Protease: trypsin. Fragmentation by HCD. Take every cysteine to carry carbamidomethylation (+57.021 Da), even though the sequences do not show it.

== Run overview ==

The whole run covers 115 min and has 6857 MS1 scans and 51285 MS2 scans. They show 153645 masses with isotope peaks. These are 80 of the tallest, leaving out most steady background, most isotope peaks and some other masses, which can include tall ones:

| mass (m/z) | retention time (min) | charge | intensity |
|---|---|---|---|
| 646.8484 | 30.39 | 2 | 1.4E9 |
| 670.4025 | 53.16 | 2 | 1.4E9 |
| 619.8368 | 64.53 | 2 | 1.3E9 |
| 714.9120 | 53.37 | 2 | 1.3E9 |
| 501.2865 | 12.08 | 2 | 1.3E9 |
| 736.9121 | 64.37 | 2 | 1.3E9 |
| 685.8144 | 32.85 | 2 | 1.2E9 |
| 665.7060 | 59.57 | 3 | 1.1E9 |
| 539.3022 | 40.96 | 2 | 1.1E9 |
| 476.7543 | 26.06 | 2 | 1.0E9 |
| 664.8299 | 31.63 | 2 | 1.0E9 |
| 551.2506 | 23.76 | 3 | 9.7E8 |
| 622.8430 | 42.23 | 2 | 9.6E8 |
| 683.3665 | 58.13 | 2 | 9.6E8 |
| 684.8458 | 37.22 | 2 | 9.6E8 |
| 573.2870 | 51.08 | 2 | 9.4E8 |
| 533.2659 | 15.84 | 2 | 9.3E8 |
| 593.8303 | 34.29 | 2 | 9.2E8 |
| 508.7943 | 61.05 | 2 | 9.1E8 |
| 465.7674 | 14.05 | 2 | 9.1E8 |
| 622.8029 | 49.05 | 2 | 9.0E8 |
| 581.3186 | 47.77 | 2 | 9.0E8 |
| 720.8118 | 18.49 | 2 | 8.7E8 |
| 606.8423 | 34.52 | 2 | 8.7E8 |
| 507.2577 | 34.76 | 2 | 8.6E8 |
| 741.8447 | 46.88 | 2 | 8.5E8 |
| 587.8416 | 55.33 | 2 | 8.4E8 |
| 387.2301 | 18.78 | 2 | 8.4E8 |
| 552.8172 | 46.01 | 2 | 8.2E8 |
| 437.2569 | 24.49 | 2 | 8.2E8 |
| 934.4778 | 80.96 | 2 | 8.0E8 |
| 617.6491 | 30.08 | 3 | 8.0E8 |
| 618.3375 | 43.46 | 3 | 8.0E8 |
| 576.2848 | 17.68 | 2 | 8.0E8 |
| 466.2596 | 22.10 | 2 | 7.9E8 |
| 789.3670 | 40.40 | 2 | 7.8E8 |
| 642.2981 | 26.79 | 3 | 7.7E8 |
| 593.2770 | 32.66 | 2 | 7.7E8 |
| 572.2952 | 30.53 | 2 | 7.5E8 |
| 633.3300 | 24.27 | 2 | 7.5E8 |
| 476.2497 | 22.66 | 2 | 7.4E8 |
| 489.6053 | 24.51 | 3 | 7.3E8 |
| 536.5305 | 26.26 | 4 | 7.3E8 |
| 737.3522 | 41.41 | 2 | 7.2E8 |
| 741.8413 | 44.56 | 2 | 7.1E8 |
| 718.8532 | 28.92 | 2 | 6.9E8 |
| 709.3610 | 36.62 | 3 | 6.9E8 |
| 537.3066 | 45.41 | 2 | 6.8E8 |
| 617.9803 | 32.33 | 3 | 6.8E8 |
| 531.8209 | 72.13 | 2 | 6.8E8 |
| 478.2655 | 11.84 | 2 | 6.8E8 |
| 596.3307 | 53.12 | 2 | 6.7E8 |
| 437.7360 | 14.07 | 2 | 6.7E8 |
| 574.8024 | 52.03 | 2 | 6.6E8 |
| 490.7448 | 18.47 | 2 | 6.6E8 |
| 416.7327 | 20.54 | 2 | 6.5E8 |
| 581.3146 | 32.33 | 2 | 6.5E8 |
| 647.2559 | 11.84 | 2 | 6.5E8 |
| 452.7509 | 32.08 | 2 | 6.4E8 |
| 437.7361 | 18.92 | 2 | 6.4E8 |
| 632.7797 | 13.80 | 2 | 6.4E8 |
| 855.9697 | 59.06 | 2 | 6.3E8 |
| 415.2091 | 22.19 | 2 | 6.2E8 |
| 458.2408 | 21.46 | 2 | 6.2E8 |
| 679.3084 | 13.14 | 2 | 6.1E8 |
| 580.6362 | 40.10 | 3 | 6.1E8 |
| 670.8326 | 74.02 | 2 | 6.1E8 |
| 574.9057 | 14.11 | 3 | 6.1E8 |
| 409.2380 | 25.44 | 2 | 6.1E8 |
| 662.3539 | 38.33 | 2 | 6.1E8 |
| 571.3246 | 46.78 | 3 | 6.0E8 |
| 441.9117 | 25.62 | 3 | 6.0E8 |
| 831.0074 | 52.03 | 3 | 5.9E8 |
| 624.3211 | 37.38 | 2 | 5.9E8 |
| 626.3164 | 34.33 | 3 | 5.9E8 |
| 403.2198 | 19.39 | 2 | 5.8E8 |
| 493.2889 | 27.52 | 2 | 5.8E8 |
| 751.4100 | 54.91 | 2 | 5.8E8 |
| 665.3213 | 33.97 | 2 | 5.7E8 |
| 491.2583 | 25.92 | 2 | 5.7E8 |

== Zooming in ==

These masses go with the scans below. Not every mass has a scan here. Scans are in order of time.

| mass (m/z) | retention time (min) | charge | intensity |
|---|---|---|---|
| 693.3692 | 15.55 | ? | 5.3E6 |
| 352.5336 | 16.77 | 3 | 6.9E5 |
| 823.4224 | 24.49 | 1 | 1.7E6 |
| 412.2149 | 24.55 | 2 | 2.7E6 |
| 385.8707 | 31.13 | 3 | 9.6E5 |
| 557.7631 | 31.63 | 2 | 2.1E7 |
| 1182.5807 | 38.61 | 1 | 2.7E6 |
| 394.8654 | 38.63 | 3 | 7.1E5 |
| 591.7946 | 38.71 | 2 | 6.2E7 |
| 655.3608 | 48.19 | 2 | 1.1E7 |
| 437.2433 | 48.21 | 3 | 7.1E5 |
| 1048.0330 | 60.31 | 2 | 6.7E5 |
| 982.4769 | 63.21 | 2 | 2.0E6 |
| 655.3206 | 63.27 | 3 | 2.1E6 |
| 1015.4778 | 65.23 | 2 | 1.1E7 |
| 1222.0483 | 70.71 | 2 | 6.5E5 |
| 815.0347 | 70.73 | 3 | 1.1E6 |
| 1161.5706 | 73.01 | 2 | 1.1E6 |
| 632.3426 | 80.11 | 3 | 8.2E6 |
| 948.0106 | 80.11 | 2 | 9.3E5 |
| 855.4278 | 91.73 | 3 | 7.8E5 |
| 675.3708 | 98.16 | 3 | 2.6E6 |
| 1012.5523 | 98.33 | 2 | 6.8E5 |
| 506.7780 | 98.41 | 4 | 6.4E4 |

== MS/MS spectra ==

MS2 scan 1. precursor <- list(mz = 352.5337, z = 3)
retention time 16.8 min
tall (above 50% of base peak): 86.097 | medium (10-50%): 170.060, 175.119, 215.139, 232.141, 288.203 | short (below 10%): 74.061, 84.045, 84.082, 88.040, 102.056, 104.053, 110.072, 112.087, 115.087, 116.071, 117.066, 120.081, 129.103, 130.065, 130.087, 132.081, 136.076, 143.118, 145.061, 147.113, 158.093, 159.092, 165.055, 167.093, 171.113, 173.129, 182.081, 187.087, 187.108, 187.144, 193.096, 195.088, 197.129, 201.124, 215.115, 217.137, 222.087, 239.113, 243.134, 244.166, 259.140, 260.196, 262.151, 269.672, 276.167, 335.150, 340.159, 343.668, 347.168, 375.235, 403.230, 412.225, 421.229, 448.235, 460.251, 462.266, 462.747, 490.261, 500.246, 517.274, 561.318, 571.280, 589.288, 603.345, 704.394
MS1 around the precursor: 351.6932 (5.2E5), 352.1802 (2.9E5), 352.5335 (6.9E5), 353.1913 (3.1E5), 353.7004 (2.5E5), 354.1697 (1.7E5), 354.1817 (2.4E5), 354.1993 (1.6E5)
Proposed sequence: LTHTLDVTR [99%]
Interpreted peaks: Imm-T (74.06), Imm-L/I (86.10), Imm-D (88.04), Imm-H (110.07), Imm-R-NH3 (112.09), y(1)-NH3 (158.09), int VT-CO (173.13), y(1) (175.12), a(2) (187.14), b(2)-H2O (197.13), int VT (201.12), b(2) (215.14), int TH (239.11), y(2)-NH3 (259.14), y(2) (276.17), int THT (340.16), y(3) (375.24), y(7)-H2O++ (412.23), y(7)++ (421.23), y(8)-H2O++ (462.75), y(4) (490.26), y(5) (603.35), y(6) (704.39)

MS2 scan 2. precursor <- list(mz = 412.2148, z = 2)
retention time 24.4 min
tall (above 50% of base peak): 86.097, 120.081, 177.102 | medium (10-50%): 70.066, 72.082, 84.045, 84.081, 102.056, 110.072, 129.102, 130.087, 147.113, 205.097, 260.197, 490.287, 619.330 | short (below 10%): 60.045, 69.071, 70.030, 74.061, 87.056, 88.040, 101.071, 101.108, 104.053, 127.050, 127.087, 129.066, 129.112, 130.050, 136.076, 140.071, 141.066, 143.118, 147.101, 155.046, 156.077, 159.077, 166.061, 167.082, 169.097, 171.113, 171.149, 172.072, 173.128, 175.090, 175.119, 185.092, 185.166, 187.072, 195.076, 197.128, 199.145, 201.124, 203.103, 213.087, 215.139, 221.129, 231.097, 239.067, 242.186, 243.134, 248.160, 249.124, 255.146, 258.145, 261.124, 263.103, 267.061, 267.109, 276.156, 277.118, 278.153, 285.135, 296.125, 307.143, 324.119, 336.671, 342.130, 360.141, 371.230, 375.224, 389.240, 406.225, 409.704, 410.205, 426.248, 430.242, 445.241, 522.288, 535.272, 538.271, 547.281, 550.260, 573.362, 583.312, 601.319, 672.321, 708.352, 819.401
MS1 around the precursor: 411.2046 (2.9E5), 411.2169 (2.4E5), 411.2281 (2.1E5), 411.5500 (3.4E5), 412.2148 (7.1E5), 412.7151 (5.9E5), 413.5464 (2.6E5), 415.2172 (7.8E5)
Proposed sequence: GFETELK [98%]
Interpreted peaks: Imm-T (74.06), Imm-E-H2O (84.05), Imm-K-NH3 (84.08), Imm-L/I (86.10), Imm-K (101.11), Imm-E (102.06), Imm-F (120.08), y(1)-H2O (129.10), y(1)-NH3 (130.09), y(1) (147.11), a(2) (177.10), int ET-CO (203.10), b(2) (205.10), int ET-H2O (213.09), int EL-CO (215.14), int ET (231.10), y(2)-H2O (242.19), int EL (243.13), int FE-CO (249.12), y(2) (260.20), int FE (277.12), int ETE-H2O (342.13), int ETE (360.14), y(3)-H2O (371.23), y(3) (389.24), y(4) (490.29), y(5)-H2O (601.32), y(5) (619.33)

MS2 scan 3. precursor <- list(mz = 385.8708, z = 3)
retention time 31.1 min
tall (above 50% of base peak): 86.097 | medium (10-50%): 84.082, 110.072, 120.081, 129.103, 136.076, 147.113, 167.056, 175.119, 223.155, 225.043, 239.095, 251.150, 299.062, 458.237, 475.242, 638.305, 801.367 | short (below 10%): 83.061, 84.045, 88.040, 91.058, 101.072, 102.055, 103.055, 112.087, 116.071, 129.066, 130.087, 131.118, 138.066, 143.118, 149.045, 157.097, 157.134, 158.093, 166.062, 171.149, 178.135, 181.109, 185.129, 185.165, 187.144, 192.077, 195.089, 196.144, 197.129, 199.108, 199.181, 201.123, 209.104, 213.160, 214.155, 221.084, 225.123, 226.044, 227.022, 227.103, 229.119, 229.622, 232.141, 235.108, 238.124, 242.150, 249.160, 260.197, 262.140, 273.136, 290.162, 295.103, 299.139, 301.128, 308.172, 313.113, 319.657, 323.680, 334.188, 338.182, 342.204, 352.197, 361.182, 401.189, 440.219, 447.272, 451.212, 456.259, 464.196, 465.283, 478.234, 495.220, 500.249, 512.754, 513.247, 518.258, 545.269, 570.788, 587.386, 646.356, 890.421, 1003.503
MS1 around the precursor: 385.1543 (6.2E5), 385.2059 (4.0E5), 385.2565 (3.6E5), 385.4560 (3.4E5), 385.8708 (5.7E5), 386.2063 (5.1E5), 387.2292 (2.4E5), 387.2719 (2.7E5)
Proposed sequence: LQIYYHYR [99%]
Interpreted peaks: Imm-Q-NH3 (84.05), Imm-L/I (86.10), Imm-Q (101.07), Imm-H (110.07), Imm-R-NH3 (112.09), Imm-Y (136.08), y(1)-NH3 (158.09), y(1) (175.12), a(2) (214.16), b(2)-NH3 (225.12), y(3)++ (238.12), b(2) (242.15), y(4)++ (319.66), y(2) (338.18), y(5)++ (401.19), int IYY (440.22), int YYH (464.20), y(3) (475.24), y(7)-NH3++ (513.25), y(4) (638.31), y(5) (801.37)

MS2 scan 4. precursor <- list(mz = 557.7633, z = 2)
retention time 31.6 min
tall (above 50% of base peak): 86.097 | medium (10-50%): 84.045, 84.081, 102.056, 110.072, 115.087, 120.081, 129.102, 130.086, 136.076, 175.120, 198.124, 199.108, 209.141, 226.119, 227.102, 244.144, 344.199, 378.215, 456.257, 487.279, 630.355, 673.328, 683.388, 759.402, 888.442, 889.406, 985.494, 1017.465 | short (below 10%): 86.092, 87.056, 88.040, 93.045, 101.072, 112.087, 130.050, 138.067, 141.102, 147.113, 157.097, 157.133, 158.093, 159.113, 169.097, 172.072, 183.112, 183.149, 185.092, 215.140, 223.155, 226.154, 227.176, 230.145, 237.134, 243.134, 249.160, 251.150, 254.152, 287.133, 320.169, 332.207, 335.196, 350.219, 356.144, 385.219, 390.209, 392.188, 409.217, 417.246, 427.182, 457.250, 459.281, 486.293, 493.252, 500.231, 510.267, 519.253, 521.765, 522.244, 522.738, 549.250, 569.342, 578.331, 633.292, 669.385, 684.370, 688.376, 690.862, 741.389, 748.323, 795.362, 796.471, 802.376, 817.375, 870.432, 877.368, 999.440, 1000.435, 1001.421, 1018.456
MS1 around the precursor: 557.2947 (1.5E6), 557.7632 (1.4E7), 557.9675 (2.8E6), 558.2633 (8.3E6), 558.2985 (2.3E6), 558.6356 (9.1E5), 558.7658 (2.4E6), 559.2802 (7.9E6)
Proposed sequence: EPEPEPTTSK [35%]
Interpreted peaks: Imm-E-H2O (84.05), Imm-K-NH3 (84.08), a(1) (102.06), y(1)-H2O (129.10), y(1)-NH3 (130.09), y(1) (147.11), a(2) (199.11), b(2) (227.10), y(3) (335.20), b(3) (356.14), y(9)++ (493.25), precursor-NH3++ (549.25), y(7)-H2O (741.39), y(7) (759.40), y(8)-H2O (870.43), y(8) (888.44), y(9) (985.49)

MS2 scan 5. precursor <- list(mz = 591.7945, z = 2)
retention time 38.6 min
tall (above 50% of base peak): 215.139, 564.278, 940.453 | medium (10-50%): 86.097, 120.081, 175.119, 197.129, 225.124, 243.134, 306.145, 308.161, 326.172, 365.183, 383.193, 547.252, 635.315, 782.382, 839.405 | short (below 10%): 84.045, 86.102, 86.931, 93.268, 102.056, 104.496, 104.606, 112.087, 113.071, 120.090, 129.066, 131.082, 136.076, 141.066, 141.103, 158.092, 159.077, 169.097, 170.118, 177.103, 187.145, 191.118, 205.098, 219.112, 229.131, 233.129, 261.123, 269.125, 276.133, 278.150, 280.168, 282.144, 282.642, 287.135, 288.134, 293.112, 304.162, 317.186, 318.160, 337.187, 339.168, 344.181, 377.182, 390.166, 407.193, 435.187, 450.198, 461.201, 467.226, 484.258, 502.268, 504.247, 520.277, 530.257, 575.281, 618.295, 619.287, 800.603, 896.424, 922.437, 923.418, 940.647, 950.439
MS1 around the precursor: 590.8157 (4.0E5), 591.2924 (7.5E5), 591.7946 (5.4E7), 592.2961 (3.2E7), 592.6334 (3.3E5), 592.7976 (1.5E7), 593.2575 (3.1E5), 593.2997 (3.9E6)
Proposed sequence: EITGFAPYER [99%]
Interpreted peaks: Imm-E-H2O (84.05), Imm-L/I (86.10), a(1) (102.06), Imm-R-NH3 (112.09), Imm-F (120.08), int TG-CO (131.08), Imm-Y (136.08), int TG-H2O (141.07), int AP-CO (141.10), y(1)-NH3 (158.09), int TG (159.08), int AP (169.10), y(1) (175.12), int GF-CO (177.10), int FA-CO (191.12), int GF (205.10), a(2) (215.14), int FA (219.11), b(2)-H2O (225.12), int PY-CO (233.13), b(2) (243.13), int PY (261.12), int GFA (276.13), y(2)-NH3 (287.14), int TGF-H2O (288.13), int YE (293.11), y(2) (304.16), int TGF (306.15), y(5)++ (318.16), b(3)-H2O (326.17), b(3) (344.18), int TGFA (377.18), b(4)-H2O (383.19), int PYE (390.17), y(3)-NH3 (450.20), int APYE (461.20), y(3) (467.23), b(5)-H2O (530.26), y(4)-NH3 (547.25), y(4) (564.28), y(5)-NH3 (618.30), y(5) (635.32), y(6) (782.38), y(7) (839.41), y(8)-H2O (922.44), y(8)-NH3 (923.42), y(8) (940.45)

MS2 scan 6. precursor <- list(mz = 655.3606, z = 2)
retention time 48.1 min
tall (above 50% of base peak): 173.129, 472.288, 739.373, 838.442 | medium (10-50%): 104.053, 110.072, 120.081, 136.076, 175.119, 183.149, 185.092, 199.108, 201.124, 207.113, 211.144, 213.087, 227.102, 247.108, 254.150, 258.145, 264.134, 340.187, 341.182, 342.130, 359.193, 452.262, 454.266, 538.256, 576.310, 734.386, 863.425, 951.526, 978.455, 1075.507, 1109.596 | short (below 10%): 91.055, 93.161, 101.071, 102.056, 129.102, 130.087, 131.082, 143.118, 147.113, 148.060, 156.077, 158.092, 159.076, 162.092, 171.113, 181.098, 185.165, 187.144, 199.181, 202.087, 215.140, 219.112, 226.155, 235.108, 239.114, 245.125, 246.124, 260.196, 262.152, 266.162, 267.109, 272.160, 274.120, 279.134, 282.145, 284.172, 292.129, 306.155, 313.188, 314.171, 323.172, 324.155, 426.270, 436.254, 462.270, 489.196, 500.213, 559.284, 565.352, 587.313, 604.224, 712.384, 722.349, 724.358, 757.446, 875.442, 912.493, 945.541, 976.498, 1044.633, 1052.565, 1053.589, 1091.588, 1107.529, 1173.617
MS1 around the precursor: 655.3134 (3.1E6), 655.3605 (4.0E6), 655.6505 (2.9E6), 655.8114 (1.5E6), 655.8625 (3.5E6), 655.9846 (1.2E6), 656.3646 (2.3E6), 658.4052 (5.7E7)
Proposed sequence: SLGTIVYNTVSR [99%]
Interpreted peaks: int GT-CO (131.08), Imm-Y (136.08), int LG-CO (143.12), y(1)-NH3 (158.09), int GT (159.08), int LG (171.11), a(2) (173.13), y(1) (175.12), int TI-CO (187.14), b(2) (201.12), int TI (215.14), y(2)-NH3 (245.13), int LGT-H2O (254.15), b(3) (258.15), y(2) (262.15), int LGT (272.16), b(4)-H2O (341.18), b(4) (359.19), b(5)-H2O (454.27), y(4) (462.27), y(5)-NH3 (559.28), y(5) (576.31), y(6)-NH3 (722.35), y(6) (739.37), y(7) (838.44), y(8) (951.53), y(9) (1052.57), y(10)-H2O (1091.59), y(10) (1109.60)
Likely co-fragmented peptide: QYPEPIEMTYM[Oxidation]LPAHK/3 at m/z 655.32, with y(1) (147.11), y(2) (284.17), b(2) (292.13), y(4) (452.26), y(6) (712.38), y(7) (875.44), y(8) (976.50), y(9) (1107.53)

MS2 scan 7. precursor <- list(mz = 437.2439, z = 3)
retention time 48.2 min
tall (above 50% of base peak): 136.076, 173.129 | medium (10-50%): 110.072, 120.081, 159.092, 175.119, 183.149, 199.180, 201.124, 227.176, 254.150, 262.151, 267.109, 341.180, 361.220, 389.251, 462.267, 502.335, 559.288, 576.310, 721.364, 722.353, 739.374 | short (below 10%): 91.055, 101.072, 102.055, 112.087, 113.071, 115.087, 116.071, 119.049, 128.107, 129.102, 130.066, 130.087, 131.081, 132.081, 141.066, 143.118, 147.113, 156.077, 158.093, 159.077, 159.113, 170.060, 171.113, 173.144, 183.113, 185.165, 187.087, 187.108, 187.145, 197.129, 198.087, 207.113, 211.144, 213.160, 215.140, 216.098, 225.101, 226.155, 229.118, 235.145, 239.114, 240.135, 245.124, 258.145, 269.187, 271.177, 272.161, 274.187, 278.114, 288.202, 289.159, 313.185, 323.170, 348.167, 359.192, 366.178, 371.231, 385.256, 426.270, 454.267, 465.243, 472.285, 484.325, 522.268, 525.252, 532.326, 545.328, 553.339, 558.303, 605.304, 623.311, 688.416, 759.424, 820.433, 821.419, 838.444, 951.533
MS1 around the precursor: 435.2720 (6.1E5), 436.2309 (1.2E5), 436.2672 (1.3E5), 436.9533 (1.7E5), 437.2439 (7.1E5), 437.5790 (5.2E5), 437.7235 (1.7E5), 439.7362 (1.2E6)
Same neutral mass as scan 6, in a different charge state and at about the same time. Shared peaks include scan 6's b(4), y(1), y(2), y(4), y(5), y(6), y(7) and y(8).
Proposed sequence: SLGTIVYNTVSR [99%]
Interpreted peaks: Imm-R-NH3 (112.09), int GT-CO (131.08), Imm-Y (136.08), int GT-H2O (141.07), int LG-CO (143.12), y(1)-NH3 (158.09), int GT (159.08), int VS-CO (159.11), int LG (171.11), a(2) (173.13), y(1) (175.12), b(2)-H2O (183.11), int IV-CO (185.17), int VS (187.11), int TI-CO (187.15), int TI-H2O (197.13), int NT-H2O (198.09), b(2) (201.12), int IV (213.16), int TI (215.14), int NT (216.10), b(3)-H2O (240.14), y(2)-NH3 (245.12), int LGT-H2O (254.15), b(3) (258.15), y(2) (262.15), int LGT (272.16), int YN (278.11), b(4)-H2O (341.18), b(4) (359.19), y(3) (361.22), int GTIV (371.23), b(5)-H2O (454.27), y(4) (462.27), b(6)-H2O (553.34), y(5)-H2O (558.30), y(5)-NH3 (559.29), y(5) (576.31), y(6)-H2O (721.36), y(6)-NH3 (722.35), y(6) (739.37), y(7)-H2O (820.43), y(7)-NH3 (821.42), y(7) (838.44), y(8) (951.53)

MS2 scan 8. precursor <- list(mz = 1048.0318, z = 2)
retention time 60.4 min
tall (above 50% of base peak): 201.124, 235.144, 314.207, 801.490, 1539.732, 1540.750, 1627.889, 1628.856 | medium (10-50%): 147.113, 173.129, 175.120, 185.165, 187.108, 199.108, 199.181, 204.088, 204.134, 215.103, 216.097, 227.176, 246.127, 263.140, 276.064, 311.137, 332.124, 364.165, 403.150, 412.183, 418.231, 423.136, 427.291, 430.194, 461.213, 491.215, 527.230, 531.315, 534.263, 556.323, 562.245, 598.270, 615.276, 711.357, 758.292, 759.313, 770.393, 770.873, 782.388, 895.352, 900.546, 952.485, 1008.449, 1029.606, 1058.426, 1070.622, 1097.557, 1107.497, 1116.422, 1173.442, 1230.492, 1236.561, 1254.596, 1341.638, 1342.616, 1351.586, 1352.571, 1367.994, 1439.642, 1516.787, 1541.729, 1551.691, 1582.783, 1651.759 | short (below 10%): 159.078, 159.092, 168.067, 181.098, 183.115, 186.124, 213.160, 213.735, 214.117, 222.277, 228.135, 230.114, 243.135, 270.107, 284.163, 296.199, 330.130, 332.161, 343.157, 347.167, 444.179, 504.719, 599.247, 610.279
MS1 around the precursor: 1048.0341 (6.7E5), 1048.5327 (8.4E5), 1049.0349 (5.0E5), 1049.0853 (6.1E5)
Proposed sequence: TVLIEPTSGNMGIALAYCGK [99%]
Interpreted peaks: y(1) (147.11), a(2) (173.13), b(2)-H2O (183.12), y(2)-H2O (186.12), y(2)-NH3 (187.11), b(2) (201.12), y(2) (204.13), b(3)-H2O (296.20), b(3) (314.21), y(3) (364.17), b(4) (427.29), y(4) (527.23), y(5) (598.27), y(6) (711.36), y(7) (782.39), y(9) (952.49), y(12) (1254.60), y(13) (1341.64), y(15) (1539.73), y(16)-NH3 (1651.76)

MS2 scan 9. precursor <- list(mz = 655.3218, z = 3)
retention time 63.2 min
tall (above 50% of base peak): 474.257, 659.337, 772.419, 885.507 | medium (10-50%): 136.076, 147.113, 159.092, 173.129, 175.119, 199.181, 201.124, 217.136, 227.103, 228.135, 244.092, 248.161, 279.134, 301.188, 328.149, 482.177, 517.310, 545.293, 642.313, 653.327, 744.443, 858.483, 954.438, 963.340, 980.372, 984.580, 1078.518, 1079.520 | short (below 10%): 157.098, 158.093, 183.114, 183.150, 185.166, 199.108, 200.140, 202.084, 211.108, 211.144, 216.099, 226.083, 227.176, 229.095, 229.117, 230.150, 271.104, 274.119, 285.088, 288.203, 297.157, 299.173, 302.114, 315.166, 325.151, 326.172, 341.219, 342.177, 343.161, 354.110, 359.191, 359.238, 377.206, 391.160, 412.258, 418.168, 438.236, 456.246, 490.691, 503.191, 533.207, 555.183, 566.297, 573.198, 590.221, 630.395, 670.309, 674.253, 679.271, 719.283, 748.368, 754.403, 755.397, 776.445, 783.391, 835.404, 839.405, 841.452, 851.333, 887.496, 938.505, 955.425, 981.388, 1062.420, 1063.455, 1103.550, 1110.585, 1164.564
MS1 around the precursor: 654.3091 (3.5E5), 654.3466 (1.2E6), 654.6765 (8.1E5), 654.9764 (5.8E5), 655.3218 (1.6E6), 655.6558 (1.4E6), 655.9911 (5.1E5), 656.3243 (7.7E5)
Proposed sequence: WDSNSFNEVLLNAPETK [99%]
Interpreted peaks: y(1) (147.11), Imm-W (159.09), int PE-CO (199.11), int LL-CO (199.18), int LN-CO (200.14), int SN (202.08), int NE-CO (216.10), int NE-H2O (226.08), int PE (227.10), int LL (227.18), int LN (228.14), y(4)-NH3++ (229.12), y(2)-H2O (230.15), int NE (244.09), y(2) (248.16), a(2) (274.12), int LNA (299.17), b(2) (302.11), int NEV-H2O (325.15), int PET (328.15), int LLN (341.22), int NEV (343.16), y(3)-H2O (359.19), y(3) (377.21), int FNE (391.16), int LLNA (412.26), y(4)-H2O (456.25), y(4) (474.26), b(4) (503.19), y(5) (545.29), b(5)-NH3 (573.20), b(5) (590.22), y(6)-NH3 (642.31), y(6) (659.34), b(6)-H2O (719.28), y(7)-H2O (754.40), y(7)-NH3 (755.40), y(7) (772.42), b(7) (851.33), y(8) (885.51), b(8)-NH3 (963.34), b(8) (980.37), y(9) (984.58), b(9)-NH3 (1062.42)

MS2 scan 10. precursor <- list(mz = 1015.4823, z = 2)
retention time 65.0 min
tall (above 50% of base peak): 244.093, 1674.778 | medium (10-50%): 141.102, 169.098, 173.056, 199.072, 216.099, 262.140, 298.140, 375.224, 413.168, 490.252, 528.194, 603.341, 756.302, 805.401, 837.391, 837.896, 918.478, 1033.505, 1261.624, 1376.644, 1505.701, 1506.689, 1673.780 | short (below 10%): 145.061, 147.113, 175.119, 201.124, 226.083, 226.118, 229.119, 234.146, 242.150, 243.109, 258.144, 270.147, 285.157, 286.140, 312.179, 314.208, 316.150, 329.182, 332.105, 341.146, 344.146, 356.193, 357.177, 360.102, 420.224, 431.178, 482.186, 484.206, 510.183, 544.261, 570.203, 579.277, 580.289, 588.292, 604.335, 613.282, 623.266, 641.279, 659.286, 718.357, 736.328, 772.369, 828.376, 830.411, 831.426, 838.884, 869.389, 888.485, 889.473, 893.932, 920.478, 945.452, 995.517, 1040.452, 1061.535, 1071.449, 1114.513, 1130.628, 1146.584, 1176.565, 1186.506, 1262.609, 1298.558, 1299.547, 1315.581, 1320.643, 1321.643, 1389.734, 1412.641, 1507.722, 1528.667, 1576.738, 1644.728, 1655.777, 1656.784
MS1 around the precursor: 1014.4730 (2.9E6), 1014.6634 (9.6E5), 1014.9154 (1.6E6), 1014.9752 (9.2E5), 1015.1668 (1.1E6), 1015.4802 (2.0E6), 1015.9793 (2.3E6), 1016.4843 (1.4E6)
Proposed sequence: DGALPAEDDIDLSDIDLDK [99%]
Interpreted peaks: int PA-CO (141.10), a(2) (145.06), y(1) (147.11), int PA (169.10), b(2) (173.06), int LS (201.12), a(3) (216.10), b(3)-H2O (226.08), int DI (229.12), int GAL (242.15), b(3) (244.09), y(2) (262.14), int PAE (298.14), int DLS (316.15), a(4) (329.18), int DDI (344.15), b(4) (357.18), int EDD (360.10), y(3) (375.22), int PAED (413.17), int DLSD (431.18), y(4) (490.25), int PAEDD (528.19), y(5) (603.34), int PAEDDI (641.28), y(6) (718.36), y(7) (805.40), y(15)++ (837.39), y(15)++ iso1 (837.90), y(16)++ (893.93), y(8) (918.48), y(9) (1033.51), y(10) (1146.58), y(11) (1261.62), y(12) (1376.64), y(13) (1505.70), y(14) (1576.74), y(15)-H2O (1655.78), y(15)-H2O iso1 (1656.78), y(15) (1673.78), y(15) iso1 (1674.78)

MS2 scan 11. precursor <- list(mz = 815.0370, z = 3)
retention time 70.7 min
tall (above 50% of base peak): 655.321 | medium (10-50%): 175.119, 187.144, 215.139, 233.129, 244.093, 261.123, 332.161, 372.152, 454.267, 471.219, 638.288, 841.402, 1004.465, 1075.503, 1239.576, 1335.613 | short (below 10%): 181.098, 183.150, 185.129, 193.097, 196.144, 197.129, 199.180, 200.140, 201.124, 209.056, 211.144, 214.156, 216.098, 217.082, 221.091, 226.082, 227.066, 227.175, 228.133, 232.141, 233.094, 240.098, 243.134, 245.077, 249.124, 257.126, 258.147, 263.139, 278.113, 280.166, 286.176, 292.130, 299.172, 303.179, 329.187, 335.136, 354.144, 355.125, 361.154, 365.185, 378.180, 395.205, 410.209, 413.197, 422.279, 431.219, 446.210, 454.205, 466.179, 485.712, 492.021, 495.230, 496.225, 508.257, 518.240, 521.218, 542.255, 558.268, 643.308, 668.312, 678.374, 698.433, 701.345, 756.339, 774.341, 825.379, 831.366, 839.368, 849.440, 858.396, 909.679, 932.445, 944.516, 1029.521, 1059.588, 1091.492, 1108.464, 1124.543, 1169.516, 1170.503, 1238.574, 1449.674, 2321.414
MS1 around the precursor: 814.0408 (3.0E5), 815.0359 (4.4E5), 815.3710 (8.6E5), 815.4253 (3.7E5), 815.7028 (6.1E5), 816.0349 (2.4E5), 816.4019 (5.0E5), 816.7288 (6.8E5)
Proposed sequence: DQQVATMGYNPYAYWPYYGR [99%]
Interpreted peaks: y(1) (175.12), int GY-CO (193.10), int QV-CO (200.14), a(2) (216.10), int GY (221.09), b(2)-H2O (226.08), b(2)-NH3 (227.07), int QV (228.13), y(2) (232.14), int TM (233.09), int PY-CO (233.13), b(2) (244.09), int QQ (257.13), int PY (261.12), int YN (278.11), int QVA (299.17), int PYA (332.16), int GYN (335.14), b(3)-H2O (354.14), b(3)-NH3 (355.13), int ATMG (361.15), b(3) (372.15), y(3)-NH3 (378.18), y(3) (395.21), int MGYN (466.18), b(4) (471.22), int AYWP (518.24), b(5) (542.26), y(4) (558.27), b(6) (643.31), y(5) (655.32), y(10)++ (668.31), b(7)-H2O (756.34), b(7) (774.34), b(8) (831.37), y(6) (841.40), y(7) (1004.47), y(8) (1075.50), y(18)-H2O++ (1091.49), y(9) (1238.57), y(9) iso1 (1239.58), y(10) (1335.61), y(11) (1449.67)

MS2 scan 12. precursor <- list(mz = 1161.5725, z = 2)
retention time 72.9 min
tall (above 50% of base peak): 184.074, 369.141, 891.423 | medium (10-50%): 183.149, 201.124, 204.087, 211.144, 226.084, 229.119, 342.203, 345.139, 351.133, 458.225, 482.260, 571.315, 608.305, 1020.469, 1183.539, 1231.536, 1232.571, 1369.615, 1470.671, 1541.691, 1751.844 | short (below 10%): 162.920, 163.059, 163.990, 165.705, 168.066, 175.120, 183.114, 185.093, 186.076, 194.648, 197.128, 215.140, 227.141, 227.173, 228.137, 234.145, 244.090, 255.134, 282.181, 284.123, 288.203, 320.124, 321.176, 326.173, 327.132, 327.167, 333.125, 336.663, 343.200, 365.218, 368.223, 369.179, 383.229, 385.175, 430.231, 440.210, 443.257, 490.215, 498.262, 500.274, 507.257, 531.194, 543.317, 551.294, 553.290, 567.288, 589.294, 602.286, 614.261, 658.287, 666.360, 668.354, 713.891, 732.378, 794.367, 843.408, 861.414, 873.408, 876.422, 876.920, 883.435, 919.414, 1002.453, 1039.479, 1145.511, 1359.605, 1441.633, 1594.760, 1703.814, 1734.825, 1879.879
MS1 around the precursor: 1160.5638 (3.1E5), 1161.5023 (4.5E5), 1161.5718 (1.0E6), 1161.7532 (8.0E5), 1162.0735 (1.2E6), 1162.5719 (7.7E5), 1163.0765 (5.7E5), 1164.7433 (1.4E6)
Proposed sequence: DIITGAPIATWYEPGETWSSK [99%]
Interpreted peaks: int PI-CO (183.15), int IT-H2O (197.13), a(2) (201.12), int PI (211.14), int IT (215.14), b(2) (229.12), y(2) (234.15), int API (282.18), int EPG (284.12), y(3) (321.18), int TGAP (327.17), b(3) (342.20), int ITGA (343.20), int PIAT (383.23), int PGET (385.18), b(4) (443.26), b(5)-H2O (482.26), b(5) (500.27), y(4) (507.26), a(6) (543.32), b(6)-H2O (553.29), b(6) (571.32), y(5) (608.31), int PGETWS (658.29), b(7) (668.35), int PIATWY (732.38), y(7) (794.37), y(8)-H2O (873.41), y(15)++ (876.42), y(15)++ iso1 (876.92), y(8) (891.42), y(9)-H2O (1002.45), y(9) (1020.47), y(10) (1183.54), y(11) (1369.62), y(12) (1470.67), y(13) (1541.69), y(15)-NH3 (1734.83), y(15) (1751.84), y(17) (1879.88)

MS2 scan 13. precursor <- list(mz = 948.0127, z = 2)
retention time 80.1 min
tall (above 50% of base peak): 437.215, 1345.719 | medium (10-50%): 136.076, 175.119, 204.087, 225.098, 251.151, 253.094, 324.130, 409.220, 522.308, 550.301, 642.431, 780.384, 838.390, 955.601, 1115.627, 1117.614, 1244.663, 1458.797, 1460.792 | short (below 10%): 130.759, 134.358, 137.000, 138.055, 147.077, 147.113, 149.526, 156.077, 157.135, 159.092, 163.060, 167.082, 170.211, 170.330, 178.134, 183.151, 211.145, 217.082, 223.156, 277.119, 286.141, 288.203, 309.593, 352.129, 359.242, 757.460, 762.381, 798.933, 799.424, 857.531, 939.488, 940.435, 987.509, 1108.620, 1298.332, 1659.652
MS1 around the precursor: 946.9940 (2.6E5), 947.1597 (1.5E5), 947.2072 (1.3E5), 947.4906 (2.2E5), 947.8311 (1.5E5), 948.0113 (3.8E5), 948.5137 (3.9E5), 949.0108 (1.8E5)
Proposed sequence: LADHITECVVDAVLAIR [99%]
Interpreted peaks: a(2) (157.14), y(1) (175.12), int HI-CO (223.16), int DH-CO (225.10), int HI (251.15), int DH (253.09), int VDA (286.14), y(2) (288.20), int ADH (324.13), y(3) (359.24), a(4) (409.22), b(4) (437.22), a(5) (522.31), b(5) (550.30), y(6) (642.43), y(7) (757.46), b(7)-H2O (762.38), b(7) (780.38), precursor-NH3++ (939.49), b(8) (940.44), y(9) (955.60), y(10) (1115.63), y(11) (1244.66), y(12) (1345.72), y(13) (1458.80)

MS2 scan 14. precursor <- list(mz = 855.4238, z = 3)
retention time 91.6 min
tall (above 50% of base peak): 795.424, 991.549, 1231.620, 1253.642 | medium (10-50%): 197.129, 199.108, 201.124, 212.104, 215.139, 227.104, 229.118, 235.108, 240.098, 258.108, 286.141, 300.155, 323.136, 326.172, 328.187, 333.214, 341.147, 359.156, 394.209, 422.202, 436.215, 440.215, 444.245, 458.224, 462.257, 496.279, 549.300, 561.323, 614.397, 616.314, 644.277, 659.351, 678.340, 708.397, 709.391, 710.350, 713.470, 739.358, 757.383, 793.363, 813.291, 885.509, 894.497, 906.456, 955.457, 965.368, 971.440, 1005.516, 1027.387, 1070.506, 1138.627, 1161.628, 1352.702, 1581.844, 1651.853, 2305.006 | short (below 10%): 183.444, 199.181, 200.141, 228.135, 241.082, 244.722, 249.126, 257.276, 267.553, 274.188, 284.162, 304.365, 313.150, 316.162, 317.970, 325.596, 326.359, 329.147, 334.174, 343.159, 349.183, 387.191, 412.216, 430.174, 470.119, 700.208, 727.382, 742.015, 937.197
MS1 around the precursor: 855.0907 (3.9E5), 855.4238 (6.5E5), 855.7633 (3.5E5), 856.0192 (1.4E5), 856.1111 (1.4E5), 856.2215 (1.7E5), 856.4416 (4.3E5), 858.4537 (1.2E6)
Proposed sequence: ELIADWQDVYVPEVIDELSSSR via the M+1 peak [90%]
Interpreted peaks: a(2) (215.14), y(3) (349.18), y(4) (436.22), y(5) (549.30), y(11)++ (616.31), y(6) (678.34), b(6)-H2O (710.35), y(7) (793.36), y(8) (906.46), b(8) (971.44), y(9) (1005.52), b(9) (1070.51), y(11) (1231.62)

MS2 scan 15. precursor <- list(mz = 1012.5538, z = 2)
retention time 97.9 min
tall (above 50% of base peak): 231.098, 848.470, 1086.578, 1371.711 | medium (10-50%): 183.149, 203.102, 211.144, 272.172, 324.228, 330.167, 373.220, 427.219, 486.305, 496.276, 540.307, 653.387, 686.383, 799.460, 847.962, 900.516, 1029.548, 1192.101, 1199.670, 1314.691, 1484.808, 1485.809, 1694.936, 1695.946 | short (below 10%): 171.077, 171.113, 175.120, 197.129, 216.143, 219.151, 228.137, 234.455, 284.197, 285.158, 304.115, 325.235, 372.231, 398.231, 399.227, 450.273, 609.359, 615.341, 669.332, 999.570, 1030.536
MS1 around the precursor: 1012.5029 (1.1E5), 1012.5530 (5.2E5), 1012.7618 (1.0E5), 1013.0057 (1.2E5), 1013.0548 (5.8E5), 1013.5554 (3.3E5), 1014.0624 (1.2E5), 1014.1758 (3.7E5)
Proposed sequence: TEVPLLGDIGETLAELTPR [99%]
Interpreted peaks: int LG (171.11), y(1) (175.12), int PL-CO (183.15), int VP (197.13), a(2) (203.10), int PL (211.14), b(2) (231.10), y(2) (272.17), int LLG (284.20), int PLL (324.23), b(3) (330.17), y(3) (373.22), a(4) (399.23), b(4) (427.22), y(4) (486.31), int PLLGD (496.28), b(5) (540.31), int PLLGDI (609.36), y(5) (615.34), b(6) (653.39), y(6) (686.38), y(7) (799.46), y(16)++ (847.96), y(16)++ iso1 (848.47), y(8) (900.52), y(9) (1029.55), y(10) (1086.58), y(11) (1199.67), y(12) (1314.69), y(13) (1371.71), y(14) (1484.81), y(14) iso1 (1485.81), y(16) (1694.94), y(16) iso1 (1695.95)

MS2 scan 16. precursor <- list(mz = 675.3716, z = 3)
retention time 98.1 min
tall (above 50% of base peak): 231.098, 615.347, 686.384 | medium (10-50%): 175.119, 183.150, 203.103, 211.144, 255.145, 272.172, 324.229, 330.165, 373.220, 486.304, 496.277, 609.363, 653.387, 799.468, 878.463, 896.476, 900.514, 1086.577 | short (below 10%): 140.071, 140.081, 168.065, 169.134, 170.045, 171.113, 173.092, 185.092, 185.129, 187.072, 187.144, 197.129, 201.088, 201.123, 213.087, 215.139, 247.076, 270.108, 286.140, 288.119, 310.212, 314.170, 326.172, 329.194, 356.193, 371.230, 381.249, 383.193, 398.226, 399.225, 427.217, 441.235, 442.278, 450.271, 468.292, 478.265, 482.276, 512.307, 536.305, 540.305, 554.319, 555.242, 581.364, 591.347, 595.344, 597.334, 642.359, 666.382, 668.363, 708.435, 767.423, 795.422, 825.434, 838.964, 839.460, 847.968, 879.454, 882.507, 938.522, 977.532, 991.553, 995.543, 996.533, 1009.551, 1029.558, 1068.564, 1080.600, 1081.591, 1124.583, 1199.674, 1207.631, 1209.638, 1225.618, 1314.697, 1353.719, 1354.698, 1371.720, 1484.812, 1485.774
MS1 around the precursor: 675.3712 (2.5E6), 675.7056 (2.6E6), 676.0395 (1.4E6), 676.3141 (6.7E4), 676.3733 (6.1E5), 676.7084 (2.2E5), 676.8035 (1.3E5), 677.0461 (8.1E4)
Same neutral mass as scan 15, at another charge and at about the same time. Recurring here: scan 15's y(8), y(9), y(10), y(11), y(12), y(13), y(14) and y(16)++.
Proposed sequence: TEVPLLGDIGETLAELTPR [99%]
Interpreted peaks: int VP-CO (169.13), int LG (171.11), int AE-CO (173.09), y(1) (175.12), int PL-CO (183.15), int LA (185.13), int GE (187.07), int TL-CO (187.14), int VP (197.13), int AE (201.09), a(2) (203.10), int PL (211.14), b(2)-H2O (213.09), int TL (215.14), b(2) (231.10), y(2)-NH3 (255.15), int GET-H2O (270.11), y(2) (272.17), int LGD (286.14), int GET (288.12), int VPL (310.21), int LAE (314.17), int PLL (324.23), int EVP (326.17), b(3) (330.17), y(3)-NH3 (356.19), y(3) (373.22), int PLLG (381.25), a(4) (399.23), b(4) (427.22), int ELTP (441.24), y(4)-H2O (468.29), y(4) (486.30), int PLLGD (496.28), a(5) (512.31), b(5) (540.31), y(5)-H2O (597.33), int PLLGDI (609.36), y(5) (615.35), b(6) (653.39), y(6) (686.38), y(7) (799.47), b(8) (825.43), y(16)-H2O++ (838.96), y(16)-NH3++ (839.46), y(16)++ (847.97), y(8)-H2O (882.51), y(8) (900.51), b(9) (938.52), b(10)-H2O (977.53), b(10) (995.54), y(9) (1029.56), y(10)-H2O (1068.56), y(10) (1086.58), b(11) (1124.58), y(11) (1199.67), b(12)-H2O (1207.63), y(12) (1314.70), y(13)-NH3 (1354.70), y(13) (1371.72), y(14) (1484.81)

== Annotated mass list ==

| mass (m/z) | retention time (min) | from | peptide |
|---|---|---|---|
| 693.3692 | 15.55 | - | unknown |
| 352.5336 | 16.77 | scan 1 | LTHTLDVTR |
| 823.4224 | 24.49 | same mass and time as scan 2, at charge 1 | GFETELK |
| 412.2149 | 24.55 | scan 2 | GFETELK |
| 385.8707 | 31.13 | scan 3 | LQIYYHYR |
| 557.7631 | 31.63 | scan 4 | EPEPEPTTSK (only a guess) |
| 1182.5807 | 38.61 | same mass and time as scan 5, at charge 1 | EITGFAPYER |
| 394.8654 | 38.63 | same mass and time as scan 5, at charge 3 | EITGFAPYER |
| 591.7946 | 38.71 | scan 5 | EITGFAPYER |
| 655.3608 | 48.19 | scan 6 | SLGTIVYNTVSR |
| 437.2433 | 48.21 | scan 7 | SLGTIVYNTVSR |
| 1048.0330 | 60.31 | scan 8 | TVLIEPTSGNMGIALAYCGK |
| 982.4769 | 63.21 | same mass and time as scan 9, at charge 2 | WDSNSFNEVLLNAPETK |
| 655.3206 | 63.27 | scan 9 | WDSNSFNEVLLNAPETK |
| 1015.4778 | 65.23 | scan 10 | DGALPAEDDIDLSDIDLDK |
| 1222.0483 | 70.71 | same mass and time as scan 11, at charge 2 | DQQVATMGYNPYAYWPYYGR |
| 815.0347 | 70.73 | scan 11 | DQQVATMGYNPYAYWPYYGR |
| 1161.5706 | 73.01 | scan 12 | DIITGAPIATWYEPGETWSSK |
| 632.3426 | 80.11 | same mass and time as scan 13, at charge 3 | LADHITECVVDAVLAIR |
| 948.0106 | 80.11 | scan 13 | LADHITECVVDAVLAIR |
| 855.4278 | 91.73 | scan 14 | ELIADWQDVYVPEVIDELSSSR via the M+1 peak |
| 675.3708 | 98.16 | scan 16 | TEVPLLGDIGETLAELTPR |
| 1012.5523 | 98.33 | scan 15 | TEVPLLGDIGETLAELTPR |
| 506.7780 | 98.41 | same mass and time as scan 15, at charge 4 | TEVPLLGDIGETLAELTPR |